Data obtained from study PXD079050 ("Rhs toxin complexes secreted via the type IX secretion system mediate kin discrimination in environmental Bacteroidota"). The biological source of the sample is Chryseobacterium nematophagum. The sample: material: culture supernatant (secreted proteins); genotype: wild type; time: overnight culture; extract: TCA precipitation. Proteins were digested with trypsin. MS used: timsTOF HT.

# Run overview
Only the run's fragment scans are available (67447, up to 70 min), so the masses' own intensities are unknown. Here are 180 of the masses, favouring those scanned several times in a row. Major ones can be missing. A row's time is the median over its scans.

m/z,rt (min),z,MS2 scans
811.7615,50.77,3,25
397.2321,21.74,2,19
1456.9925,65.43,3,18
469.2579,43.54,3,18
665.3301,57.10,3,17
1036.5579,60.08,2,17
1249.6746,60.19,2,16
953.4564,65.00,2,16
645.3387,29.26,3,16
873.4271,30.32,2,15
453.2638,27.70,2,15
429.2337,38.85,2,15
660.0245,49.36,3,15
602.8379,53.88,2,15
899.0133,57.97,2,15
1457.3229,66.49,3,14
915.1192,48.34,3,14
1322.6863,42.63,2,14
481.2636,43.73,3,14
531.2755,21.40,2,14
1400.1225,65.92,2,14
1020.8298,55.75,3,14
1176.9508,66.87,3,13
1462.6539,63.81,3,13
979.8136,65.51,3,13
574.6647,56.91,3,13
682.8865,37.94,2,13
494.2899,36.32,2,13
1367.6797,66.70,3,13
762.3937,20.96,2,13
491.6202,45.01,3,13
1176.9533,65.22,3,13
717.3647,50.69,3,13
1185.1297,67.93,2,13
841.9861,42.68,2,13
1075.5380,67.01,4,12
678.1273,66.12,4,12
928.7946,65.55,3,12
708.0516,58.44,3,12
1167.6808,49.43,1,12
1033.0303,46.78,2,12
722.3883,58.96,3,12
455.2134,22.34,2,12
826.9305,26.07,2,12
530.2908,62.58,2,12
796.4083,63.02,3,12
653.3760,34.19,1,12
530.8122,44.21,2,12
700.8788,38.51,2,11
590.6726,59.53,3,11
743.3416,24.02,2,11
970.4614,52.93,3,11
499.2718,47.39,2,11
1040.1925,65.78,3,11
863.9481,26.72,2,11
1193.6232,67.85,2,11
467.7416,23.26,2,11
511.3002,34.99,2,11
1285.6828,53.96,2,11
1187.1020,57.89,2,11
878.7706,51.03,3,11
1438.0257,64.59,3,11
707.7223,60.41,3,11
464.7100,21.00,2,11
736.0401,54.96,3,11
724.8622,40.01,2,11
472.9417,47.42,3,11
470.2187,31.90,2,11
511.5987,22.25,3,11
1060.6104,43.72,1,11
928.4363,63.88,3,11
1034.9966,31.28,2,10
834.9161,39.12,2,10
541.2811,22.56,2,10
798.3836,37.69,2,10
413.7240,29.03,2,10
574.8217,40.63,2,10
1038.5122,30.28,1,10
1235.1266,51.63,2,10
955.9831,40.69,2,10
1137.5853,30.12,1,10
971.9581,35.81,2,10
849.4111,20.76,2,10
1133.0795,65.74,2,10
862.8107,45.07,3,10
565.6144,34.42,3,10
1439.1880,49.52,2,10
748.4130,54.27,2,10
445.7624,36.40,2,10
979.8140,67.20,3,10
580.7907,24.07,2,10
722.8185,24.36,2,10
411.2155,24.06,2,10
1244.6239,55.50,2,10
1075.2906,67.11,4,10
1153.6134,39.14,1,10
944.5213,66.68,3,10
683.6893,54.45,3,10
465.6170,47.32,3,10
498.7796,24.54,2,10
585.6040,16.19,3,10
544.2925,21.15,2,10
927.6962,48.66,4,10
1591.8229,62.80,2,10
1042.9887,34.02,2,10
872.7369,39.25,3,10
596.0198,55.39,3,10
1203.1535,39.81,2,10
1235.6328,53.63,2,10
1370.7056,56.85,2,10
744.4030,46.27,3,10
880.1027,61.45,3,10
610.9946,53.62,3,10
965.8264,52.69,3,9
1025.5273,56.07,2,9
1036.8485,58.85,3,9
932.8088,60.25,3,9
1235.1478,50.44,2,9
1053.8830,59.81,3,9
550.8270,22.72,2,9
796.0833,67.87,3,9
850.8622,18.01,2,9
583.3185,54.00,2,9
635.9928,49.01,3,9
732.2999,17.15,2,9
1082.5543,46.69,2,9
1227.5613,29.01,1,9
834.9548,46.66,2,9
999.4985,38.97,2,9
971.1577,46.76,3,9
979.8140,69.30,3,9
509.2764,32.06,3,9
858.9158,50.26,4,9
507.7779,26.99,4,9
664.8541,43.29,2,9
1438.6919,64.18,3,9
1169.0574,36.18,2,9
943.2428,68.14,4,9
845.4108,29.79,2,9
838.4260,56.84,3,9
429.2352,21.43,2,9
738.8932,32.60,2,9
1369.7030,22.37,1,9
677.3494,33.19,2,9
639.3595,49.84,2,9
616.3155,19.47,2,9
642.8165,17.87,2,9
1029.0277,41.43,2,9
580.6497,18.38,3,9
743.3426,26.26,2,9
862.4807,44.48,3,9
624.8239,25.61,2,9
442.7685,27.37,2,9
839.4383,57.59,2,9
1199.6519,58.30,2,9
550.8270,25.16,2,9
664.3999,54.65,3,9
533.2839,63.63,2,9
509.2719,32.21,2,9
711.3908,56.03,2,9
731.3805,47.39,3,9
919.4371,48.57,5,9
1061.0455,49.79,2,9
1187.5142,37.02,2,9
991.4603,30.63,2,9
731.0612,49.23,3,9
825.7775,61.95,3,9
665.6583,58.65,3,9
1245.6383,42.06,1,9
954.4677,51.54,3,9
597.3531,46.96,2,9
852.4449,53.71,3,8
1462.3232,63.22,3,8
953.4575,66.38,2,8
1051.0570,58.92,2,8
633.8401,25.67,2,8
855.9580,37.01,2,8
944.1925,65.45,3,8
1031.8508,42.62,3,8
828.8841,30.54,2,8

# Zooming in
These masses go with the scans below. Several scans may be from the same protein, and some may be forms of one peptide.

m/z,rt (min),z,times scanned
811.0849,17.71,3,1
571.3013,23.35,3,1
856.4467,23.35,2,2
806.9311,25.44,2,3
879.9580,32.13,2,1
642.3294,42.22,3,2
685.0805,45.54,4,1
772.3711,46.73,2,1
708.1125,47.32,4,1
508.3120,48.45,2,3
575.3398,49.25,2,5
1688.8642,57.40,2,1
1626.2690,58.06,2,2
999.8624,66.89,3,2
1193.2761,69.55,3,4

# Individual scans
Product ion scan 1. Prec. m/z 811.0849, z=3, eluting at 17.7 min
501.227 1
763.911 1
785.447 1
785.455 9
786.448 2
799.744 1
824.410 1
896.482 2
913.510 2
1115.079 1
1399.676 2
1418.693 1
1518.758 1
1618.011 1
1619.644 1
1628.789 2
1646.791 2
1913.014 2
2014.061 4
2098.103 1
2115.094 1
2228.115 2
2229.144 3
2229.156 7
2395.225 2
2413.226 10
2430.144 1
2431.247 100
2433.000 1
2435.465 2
Annotated peaks: 785.455 is y7, 913.510 is y8, 763.911 is y14 2+, 1913.014 is y18, 2014.061 is y19, 2115.094 is y20, 2229.144 is y21, 1115.079 is y21 2+, 1518.758 is b15, 1646.791 is b16, 896.482 is y8-NH3, 2098.103 is y20-NH3, 501.227 is b5-H2O, 1399.676 is b14-H2O, 1628.789 is b16-H2O, 2431.247 is parent
Candidates, best first:
1) TTNTTGNSKPVTNTTQPSTQKPK (strong, 90%)
Source protein: PASTA domain-containing protein (D1632_05105, A0A3M7LE94)

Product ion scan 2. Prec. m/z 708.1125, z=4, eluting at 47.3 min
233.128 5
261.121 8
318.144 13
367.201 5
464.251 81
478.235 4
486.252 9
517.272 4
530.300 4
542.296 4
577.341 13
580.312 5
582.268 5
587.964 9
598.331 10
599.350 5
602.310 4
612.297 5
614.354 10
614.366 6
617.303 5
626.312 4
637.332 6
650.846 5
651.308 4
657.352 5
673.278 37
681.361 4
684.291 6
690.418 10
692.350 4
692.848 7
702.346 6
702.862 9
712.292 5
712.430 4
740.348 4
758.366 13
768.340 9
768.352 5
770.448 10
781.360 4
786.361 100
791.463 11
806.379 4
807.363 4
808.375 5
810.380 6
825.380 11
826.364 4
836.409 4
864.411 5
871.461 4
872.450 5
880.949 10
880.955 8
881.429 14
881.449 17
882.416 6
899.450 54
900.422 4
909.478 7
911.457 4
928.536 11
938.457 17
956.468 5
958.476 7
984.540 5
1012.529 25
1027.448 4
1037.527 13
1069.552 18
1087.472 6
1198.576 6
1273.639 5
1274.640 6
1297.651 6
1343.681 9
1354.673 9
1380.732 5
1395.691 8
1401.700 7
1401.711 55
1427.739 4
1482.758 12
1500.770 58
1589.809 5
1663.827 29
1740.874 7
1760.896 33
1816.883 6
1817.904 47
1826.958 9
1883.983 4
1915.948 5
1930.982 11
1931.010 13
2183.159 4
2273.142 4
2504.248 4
Annotated peaks: 367.201 is y3, 464.251 is y4, 577.341 is y5, 690.418 is y6, 791.463 is y7, 928.536 is y8, 1273.639 is y11, 637.332 is y11 2+, 1401.700 is y13, 1500.770 is y14, 1663.827 is y15, 1760.896 is y16, 880.949 is y16 2+, 1817.904 is y17, 1930.982 is y18, 673.278 is b6, 786.361 is b7, 899.450 is b8, 1012.529 is b9, 1069.552 is b10, 692.350 is y13-H2O 2+, 692.848 is y13-NH3 2+, 1482.758 is y14-H2O, 768.352 is b7-H2O, 881.429 is b8-H2O, 882.416 is b8-NH3, 758.366 is a7, 984.540 is a9, 233.128 is PY-CO internal, 261.121 is PY internal, 318.144 is GPY internal, 486.252 is KDEL internal, 881.449 is y16 2+ isotope, 1274.640 is y11 isotope
Candidates, best first:
1) NGEKDELILGPYVGAETDHTIIPYGK (very strong, 99%)
Source protein: GAF domain-containing protein (D1631_13760, A0A3M7TH74)

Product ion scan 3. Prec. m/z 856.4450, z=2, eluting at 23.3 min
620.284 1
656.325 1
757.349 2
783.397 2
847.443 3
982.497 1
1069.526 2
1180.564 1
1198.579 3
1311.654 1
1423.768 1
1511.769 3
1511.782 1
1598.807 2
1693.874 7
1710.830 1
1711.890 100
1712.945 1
Annotated peaks: 620.284 is y5, 757.349 is y6, 982.497 is y8, 1069.526 is y9, 1198.579 is y10, 1311.654 is y11, 656.325 is y11 2+, 1511.769 is y13, 1598.807 is y14, 783.397 is b14 2+, 1180.564 is y10-H2O, 847.443 is parent-H2O 2+, 1711.890 is parent
Candidates, best first:
1) LSSILESPKHNTEEK (very strong, 99%)
Source protein: GAF domain-containing protein (D1631_13760, A0A3M7TH74)

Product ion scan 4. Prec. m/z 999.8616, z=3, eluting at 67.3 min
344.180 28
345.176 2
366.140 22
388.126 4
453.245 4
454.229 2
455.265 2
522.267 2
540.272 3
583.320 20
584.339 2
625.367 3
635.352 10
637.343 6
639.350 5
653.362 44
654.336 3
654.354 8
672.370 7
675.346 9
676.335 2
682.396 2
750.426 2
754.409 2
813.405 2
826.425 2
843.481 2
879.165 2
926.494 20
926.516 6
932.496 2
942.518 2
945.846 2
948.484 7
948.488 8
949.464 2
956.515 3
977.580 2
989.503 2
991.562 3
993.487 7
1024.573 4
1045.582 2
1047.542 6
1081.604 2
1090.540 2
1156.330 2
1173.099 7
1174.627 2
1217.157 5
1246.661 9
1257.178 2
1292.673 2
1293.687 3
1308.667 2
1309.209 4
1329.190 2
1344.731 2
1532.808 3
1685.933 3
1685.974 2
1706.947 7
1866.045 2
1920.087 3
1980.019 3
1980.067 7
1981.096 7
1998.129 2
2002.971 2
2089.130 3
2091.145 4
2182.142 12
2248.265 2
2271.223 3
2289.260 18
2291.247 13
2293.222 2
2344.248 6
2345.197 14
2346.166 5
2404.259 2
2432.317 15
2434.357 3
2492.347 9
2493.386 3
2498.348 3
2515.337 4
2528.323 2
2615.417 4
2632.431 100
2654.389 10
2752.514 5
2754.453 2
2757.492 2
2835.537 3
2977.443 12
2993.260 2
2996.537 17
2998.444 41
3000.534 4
Annotated peaks: 2344.248 is y21, 1329.190 is y24 2+, 455.265 is b4, 583.320 is b5, 654.354 is b6, 948.488 is b17 2+, 2492.347 is b22, 1246.661 is b22 2+, 956.515 is y9-H2O, 993.487 is y18-NH3 2+, 637.343 is b6-NH3, 1292.673 is b12-NH3, 1293.687 is b12-NH3 isotope
Candidates, best first:
1) QIVNQAKNVSNIIWTADQINQLNASSK (weak, 60%)
Source protein: Uncharacterized protein (D1632_00295, A0A3M7LI43), if the peptide is right

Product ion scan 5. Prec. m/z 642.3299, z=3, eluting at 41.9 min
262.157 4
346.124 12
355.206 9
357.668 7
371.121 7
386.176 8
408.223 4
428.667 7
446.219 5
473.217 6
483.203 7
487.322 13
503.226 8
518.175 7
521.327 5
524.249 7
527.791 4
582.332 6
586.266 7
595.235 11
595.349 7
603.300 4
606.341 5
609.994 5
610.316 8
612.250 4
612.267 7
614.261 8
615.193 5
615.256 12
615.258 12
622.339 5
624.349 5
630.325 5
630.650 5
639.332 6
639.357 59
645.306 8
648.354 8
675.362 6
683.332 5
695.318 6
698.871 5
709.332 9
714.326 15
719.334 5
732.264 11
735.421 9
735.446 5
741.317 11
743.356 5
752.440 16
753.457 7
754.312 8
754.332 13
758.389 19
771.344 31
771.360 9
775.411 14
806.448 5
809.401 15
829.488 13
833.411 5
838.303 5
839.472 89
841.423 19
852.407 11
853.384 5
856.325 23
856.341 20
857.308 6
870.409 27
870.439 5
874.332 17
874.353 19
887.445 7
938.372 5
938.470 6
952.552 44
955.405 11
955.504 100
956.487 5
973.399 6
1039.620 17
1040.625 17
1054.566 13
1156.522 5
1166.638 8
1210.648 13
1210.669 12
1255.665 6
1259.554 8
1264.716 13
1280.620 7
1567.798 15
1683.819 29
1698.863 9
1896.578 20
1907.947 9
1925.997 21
Annotated peaks: 355.206 is y3, 582.332 is y5, 639.357 is y6, 752.440 is y7, 839.472 is y8, 952.552 is y9, 1166.638 is y11, 648.354 is y12 2+, 698.871 is y13 2+, 1683.819 is y16, 874.353 is b8, 973.399 is b9, 622.339 is y6-NH3, 735.421 is y7-NH3, 833.411 is y16-H2O 2+, 612.267 is b6-H2O, 741.317 is b7-H2O, 856.325 is b8-H2O, 857.308 is b8-NH3, 955.405 is b9-H2O, 1156.522 is b11-NH3, 346.124 is DTE internal
Candidates, best first:
1) QIDGDTEDVLSLGNLHAK (very strong, 99%)
Source protein: Transketolase (D1632_15330, A0A3M7L8K1)

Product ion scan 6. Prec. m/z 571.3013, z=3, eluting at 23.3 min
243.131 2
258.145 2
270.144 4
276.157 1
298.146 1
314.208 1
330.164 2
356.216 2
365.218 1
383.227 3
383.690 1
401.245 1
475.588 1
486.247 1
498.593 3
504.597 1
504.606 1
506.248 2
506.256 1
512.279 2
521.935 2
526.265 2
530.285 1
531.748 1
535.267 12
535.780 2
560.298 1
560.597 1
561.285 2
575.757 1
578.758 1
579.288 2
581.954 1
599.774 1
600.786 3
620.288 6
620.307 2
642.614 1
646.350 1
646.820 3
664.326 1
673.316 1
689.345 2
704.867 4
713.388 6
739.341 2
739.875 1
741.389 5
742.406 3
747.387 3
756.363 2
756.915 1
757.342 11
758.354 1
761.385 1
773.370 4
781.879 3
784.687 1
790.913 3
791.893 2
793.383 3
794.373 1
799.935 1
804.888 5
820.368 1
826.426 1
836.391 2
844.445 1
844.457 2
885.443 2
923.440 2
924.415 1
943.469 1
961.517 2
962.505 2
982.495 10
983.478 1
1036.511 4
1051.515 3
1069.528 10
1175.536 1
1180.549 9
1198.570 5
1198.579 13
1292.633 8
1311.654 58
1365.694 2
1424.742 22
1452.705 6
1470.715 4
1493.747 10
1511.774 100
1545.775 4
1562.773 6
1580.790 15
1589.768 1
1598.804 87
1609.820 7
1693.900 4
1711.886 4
The same neutral mass as scan 3, in a different charge state and at about the same time. Shared peaks include that scan's y5, y6, y8, y9, y10, y11, y13 and y14.
Annotated peaks: 276.157 is y2, 506.248 is y4, 620.288 is y5, 757.342 is y6, 885.443 is y7, 982.495 is y8, 1069.528 is y9, 535.267 is y9 2+, 1198.570 is y10, 1311.654 is y11, 1424.742 is y12, 475.588 is y12 3+, 1511.774 is y13, 504.597 is y13 3+, 1598.804 is y14, 401.245 is b4, 258.145 is y2-H2O, 739.341 is y6-H2O, 1051.515 is y9-H2O, 526.265 is y9-H2O 2+, 1180.549 is y10-H2O, 1493.747 is y13-H2O, 747.387 is y13-H2O 2+, 1580.790 is y14-H2O, 270.144 is b3-H2O, 383.227 is b4-H2O, 1711.886 is parent, 314.208 is SIL internal, 330.164 is LES internal, 356.216 is ILE internal
Candidates, best first:
1) LSSILESPKHNTEEK (very strong, 99%)
Source protein: GAF domain-containing protein (D1631_13760, A0A3M7TH74)

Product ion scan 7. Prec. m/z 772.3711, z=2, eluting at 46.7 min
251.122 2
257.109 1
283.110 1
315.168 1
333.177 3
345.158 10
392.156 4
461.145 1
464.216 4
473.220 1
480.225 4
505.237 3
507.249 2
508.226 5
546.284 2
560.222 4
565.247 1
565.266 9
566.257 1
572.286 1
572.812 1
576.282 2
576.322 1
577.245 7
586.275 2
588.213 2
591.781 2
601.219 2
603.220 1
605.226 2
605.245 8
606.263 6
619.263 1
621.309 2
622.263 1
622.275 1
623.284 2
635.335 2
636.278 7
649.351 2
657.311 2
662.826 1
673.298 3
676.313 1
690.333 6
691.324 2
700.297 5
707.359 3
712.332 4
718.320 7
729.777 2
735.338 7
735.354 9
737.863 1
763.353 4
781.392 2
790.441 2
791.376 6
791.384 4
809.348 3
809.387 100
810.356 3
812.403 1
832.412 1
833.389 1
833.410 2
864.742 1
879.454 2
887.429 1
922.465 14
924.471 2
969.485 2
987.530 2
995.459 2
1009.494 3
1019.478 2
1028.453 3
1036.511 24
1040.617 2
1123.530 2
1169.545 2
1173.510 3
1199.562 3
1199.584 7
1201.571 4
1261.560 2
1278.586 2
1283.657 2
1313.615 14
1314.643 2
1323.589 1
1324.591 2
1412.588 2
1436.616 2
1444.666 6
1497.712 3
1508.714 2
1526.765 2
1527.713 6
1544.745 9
Annotated peaks: 333.177 is y3, 464.216 is y4, 565.266 is y5, 712.332 is y6, 809.387 is y7, 922.465 is y8, 1036.511 is y9, 1199.584 is y10, 1313.615 is y11, 657.311 is y11 2+, 1444.666 is y12, 345.158 is b3, 508.226 is b4, 622.263 is b5, 735.354 is b6, 832.412 is b7, 315.168 is y3-H2O, 791.376 is y7-H2O, 1019.478 is y9-NH3, 591.781 is y10-NH3 2+, 605.245 is b5-NH3, 718.320 is b6-NH3, 1323.589 is b11-NH3, 480.225 is a4, 707.359 is a6, 763.353 is parent-H2O 2+, 392.156 is NYN internal, 505.237 is NYNL internal, 1324.591 is b11-NH3 isotope
Candidates, best first:
1) VMNYNLPFTMEGK (very strong, 99%)
Source protein: Transketolase (D1632_15330, A0A3M7L8K1)

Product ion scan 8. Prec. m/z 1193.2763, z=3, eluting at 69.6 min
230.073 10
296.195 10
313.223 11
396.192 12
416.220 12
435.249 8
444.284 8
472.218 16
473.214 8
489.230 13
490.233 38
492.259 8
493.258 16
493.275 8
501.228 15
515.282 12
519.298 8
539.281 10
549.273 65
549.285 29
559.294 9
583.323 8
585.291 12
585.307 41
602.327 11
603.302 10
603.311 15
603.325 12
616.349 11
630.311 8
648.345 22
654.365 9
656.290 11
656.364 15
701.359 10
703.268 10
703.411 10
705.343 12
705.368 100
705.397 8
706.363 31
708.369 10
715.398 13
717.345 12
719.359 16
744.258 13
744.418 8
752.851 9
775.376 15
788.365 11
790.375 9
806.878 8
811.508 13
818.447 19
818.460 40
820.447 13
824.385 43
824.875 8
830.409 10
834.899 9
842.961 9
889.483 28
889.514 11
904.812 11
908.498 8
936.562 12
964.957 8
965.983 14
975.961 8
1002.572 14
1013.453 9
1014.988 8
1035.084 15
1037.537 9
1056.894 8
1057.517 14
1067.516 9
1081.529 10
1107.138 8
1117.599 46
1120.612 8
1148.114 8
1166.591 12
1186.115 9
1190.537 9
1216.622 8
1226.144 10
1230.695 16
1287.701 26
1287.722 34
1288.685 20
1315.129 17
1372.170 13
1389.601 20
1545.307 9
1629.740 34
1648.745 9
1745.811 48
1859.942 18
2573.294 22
Annotated peaks: 492.259 is y4, 549.273 is y5, 648.345 is y6, 705.368 is y7, 818.447 is y8, 889.483 is y9, 1002.572 is y10, 1117.599 is y11, 559.294 is y11 2+, 1230.695 is y12, 1287.701 is y13, 744.418 is y15 2+, 490.233 is b5, 603.311 is b6, 775.376 is b8, 1190.537 is b12, 1859.942 is b18, 493.275 is y10-NH3 2+, 1186.115 is y24-NH3 2+, 472.218 is b5-H2O, 585.307 is b6-H2O, 1057.517 is b11-H2O, 1629.740 is b16-H2O
Candidates, best first:
1) GTVMTLGDNSVDNTIEVISSGSLGLDIALGVGGYPR (strong, 90%)
Source protein: Protein RecA (recA, A0A3M7L7A2)

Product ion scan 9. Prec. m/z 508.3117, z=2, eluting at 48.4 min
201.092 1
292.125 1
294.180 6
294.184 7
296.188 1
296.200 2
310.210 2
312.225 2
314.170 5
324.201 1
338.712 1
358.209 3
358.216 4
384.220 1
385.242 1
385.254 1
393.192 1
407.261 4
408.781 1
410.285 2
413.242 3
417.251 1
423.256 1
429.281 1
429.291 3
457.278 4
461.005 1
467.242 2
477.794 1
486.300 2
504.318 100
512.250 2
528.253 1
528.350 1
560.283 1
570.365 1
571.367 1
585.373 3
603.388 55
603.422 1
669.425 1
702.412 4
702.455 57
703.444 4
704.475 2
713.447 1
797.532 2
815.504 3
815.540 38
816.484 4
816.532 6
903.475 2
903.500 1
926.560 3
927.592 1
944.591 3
Annotated peaks: 294.180 is y2, 407.261 is y3, 504.318 is y4, 603.388 is y5, 702.455 is y6, 815.540 is y7, 944.591 is y8, 314.170 is b3, 413.242 is b4, 926.560 is y8-H2O, 385.242 is a4, 310.210 is VPI internal, 457.278 is VPIF internal
Candidates, best first:
1) AEIVVPIFK (very strong, 99%)
Source protein: GAF domain-containing protein (D1631_13760, A0A3M7TH74)

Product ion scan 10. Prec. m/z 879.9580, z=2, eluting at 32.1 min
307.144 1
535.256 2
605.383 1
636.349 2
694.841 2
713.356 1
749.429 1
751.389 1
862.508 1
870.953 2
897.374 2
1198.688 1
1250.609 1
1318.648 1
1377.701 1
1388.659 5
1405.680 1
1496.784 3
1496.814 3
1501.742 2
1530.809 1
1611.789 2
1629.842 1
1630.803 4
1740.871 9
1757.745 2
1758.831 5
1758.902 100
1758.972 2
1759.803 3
Annotated peaks: 307.144 is y2, 535.256 is y4, 1318.648 is y11, 1530.809 is y13, 870.953 is parent-H2O 2+, 1758.902 is parent
Candidates, best first:
1) LDVLANKNQDIEVC(cam)K (strong, 90%)
Source protein: OmpA family protein (D1632_16270, A0A3M7L7G0)

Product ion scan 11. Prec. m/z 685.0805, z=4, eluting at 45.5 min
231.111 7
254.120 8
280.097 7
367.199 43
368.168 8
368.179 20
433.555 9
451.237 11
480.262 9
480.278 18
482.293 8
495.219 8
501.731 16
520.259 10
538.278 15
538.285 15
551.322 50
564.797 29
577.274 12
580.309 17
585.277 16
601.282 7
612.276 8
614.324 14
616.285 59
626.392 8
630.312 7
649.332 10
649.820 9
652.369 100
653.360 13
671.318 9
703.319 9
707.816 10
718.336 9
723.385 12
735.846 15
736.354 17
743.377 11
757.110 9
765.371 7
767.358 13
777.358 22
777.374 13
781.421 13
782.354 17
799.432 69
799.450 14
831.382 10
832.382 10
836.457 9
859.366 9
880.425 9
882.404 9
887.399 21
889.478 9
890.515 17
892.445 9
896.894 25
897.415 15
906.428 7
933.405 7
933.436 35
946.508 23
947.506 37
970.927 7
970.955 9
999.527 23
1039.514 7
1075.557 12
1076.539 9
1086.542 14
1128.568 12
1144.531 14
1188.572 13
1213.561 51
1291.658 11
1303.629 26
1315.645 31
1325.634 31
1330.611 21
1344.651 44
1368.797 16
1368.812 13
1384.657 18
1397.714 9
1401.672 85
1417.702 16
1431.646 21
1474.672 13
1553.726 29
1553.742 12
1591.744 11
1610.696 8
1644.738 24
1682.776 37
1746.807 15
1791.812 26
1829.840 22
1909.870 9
Annotated peaks: 367.199 is y3, 480.278 is y4, 551.322 is y5, 652.369 is y6, 799.432 is y7, 946.508 is y8, 1075.557 is y9, 1303.629 is y25 2+, 368.179 is b3, 538.278 is b5, 933.436 is b9, 1144.531 is b12, 616.285 is b13 2+, 1344.651 is b14, 1401.672 is b15, 1791.812 is b18, 781.421 is y7-H2O, 1213.561 is b13-H2O, 1384.657 is b15-NH3, 1644.738 is b17-H2O, 887.399 is b18-H2O 2+
Candidates, best first:
1) MVHAVNSGHPGGSLGC(cam)TEFFTALYGK (very strong, 99%)
Source protein: Transketolase (D1632_15330, A0A3M7L8K1)

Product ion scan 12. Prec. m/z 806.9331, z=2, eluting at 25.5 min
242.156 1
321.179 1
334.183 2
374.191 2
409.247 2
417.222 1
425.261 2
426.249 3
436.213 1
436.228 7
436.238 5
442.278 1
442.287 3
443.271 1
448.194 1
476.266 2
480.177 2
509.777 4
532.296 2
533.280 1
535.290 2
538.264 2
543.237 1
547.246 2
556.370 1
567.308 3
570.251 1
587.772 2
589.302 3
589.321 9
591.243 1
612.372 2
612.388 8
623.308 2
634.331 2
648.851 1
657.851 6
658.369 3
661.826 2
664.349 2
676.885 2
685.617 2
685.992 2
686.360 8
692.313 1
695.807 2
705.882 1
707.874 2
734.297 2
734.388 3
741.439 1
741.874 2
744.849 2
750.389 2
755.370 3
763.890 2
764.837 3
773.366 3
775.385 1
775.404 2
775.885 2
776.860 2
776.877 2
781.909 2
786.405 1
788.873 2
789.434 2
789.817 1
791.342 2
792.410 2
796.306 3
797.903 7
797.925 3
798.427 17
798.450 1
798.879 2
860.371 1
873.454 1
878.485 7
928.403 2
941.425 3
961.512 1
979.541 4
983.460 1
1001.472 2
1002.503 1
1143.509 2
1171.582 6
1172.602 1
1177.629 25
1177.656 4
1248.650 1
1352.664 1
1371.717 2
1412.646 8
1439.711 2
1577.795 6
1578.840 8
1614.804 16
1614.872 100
Annotated peaks: 442.278 is y4, 612.388 is y6, 741.439 is y7, 878.485 is y8, 979.541 is y9, 1177.629 is y11, 589.321 is y11 2+, 657.851 is y12 2+, 1371.717 is y13, 686.360 is y13 2+, 750.389 is y14 2+, 436.228 is b4, 533.280 is b5, 634.331 is b6, 1001.472 is b9, 1171.582 is b11, 961.512 is y9-H2O, 648.851 is y12-H2O 2+, 741.874 is y14-NH3 2+, 983.460 is b9-H2O, 797.925 is parent-H2O 2+, 798.427 is parent-NH3 2+
Candidates, best first:
1) LQGHPTTHEGLPGIR (very strong, 99%)
Source protein: Transketolase (D1632_15330, A0A3M7L8K1)

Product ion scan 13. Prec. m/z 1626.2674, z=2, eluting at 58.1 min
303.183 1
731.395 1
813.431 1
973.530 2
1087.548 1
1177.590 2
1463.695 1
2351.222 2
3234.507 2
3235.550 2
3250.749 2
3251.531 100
Annotated peaks: no ion series assigned
Candidates, best first: unidentified

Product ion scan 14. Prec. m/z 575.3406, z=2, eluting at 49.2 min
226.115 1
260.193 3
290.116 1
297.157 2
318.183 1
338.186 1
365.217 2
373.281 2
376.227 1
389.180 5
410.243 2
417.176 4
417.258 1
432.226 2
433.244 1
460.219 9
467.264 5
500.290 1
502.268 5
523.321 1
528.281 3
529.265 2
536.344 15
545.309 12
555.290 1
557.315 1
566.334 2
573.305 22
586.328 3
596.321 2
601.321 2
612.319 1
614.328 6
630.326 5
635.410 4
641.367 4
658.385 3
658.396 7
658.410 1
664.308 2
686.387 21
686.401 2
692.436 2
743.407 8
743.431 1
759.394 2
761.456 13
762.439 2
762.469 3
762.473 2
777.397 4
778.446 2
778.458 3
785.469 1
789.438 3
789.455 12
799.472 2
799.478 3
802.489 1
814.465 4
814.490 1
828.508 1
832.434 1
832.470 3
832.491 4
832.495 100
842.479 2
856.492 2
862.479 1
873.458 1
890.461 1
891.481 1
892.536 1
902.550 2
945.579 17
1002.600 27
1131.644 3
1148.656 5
Annotated peaks: no ion series assigned
Candidates, best first: no confident match

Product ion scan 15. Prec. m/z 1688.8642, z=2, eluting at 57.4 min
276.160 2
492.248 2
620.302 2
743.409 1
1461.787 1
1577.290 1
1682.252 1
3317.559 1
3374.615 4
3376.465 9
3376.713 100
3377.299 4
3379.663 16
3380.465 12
Annotated peaks: 492.248 is y4, 620.302 is y6, 1461.787 is b14, 3376.713 is parent
Candidates, best first:
1) ILPSNTPILNNAVNYINSSNGAYNVIGATDTR (weak, 60%)
Source protein: OmpA family protein (D1632_16270, A0A3M7L7G0), if the peptide is right

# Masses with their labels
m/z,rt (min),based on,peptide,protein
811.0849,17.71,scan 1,TTNTTGNSKPVTNTTQPSTQKPK,PASTA domain-containing protein (A0A3M7LE94)
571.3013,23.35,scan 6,LSSILESPKHNTEEK,GAF domain-containing protein (A0A3M7TH74)
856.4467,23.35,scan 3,LSSILESPKHNTEEK,GAF domain-containing protein (A0A3M7TH74)
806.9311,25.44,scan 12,LQGHPTTHEGLPGIR,Transketolase (A0A3M7L8K1)
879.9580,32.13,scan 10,LDVLANKNQDIEVC(cam)K,OmpA family protein (A0A3M7L7G0)
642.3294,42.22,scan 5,QIDGDTEDVLSLGNLHAK,Transketolase (A0A3M7L8K1)
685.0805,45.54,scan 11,MVHAVNSGHPGGSLGC(cam)TEFFTALYGK,Transketolase (A0A3M7L8K1)
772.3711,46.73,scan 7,VMNYNLPFTMEGK,Transketolase (A0A3M7L8K1)
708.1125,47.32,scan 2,NGEKDELILGPYVGAETDHTIIPYGK,GAF domain-containing protein (A0A3M7TH74)
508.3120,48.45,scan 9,AEIVVPIFK,GAF domain-containing protein (A0A3M7TH74)
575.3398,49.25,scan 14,unlabelled,-
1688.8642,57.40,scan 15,ILPSNTPILNNAVNYINSSNGAYNVIGATDTR (uncertain),"OmpA family protein (A0A3M7L7G0), if the peptide is right"
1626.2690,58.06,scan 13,unlabelled,-
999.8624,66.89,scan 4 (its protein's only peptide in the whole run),QIVNQAKNVSNIIWTADQINQLNASSK (uncertain),"Uncharacterized protein (A0A3M7LI43), if the peptide is right (rests on one peptide)"
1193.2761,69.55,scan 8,GTVMTLGDNSVDNTIEVISSGSLGLDIALGVGGYPR,recA

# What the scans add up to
- Scans 2, 3, 6 and 9: 3 peptides of GAF domain-containing protein (D1631_13760, A0A3M7TH74). These scans cover residues 8-22, 46-71 and 104-112 of its 149 residues.
- Scans 5, 7, 11 and 12: 4 peptides of Transketolase (D1632_15330, A0A3M7L8K1). These scans cover residues 22-60, 101-115 and 183-200 of its 283 residues.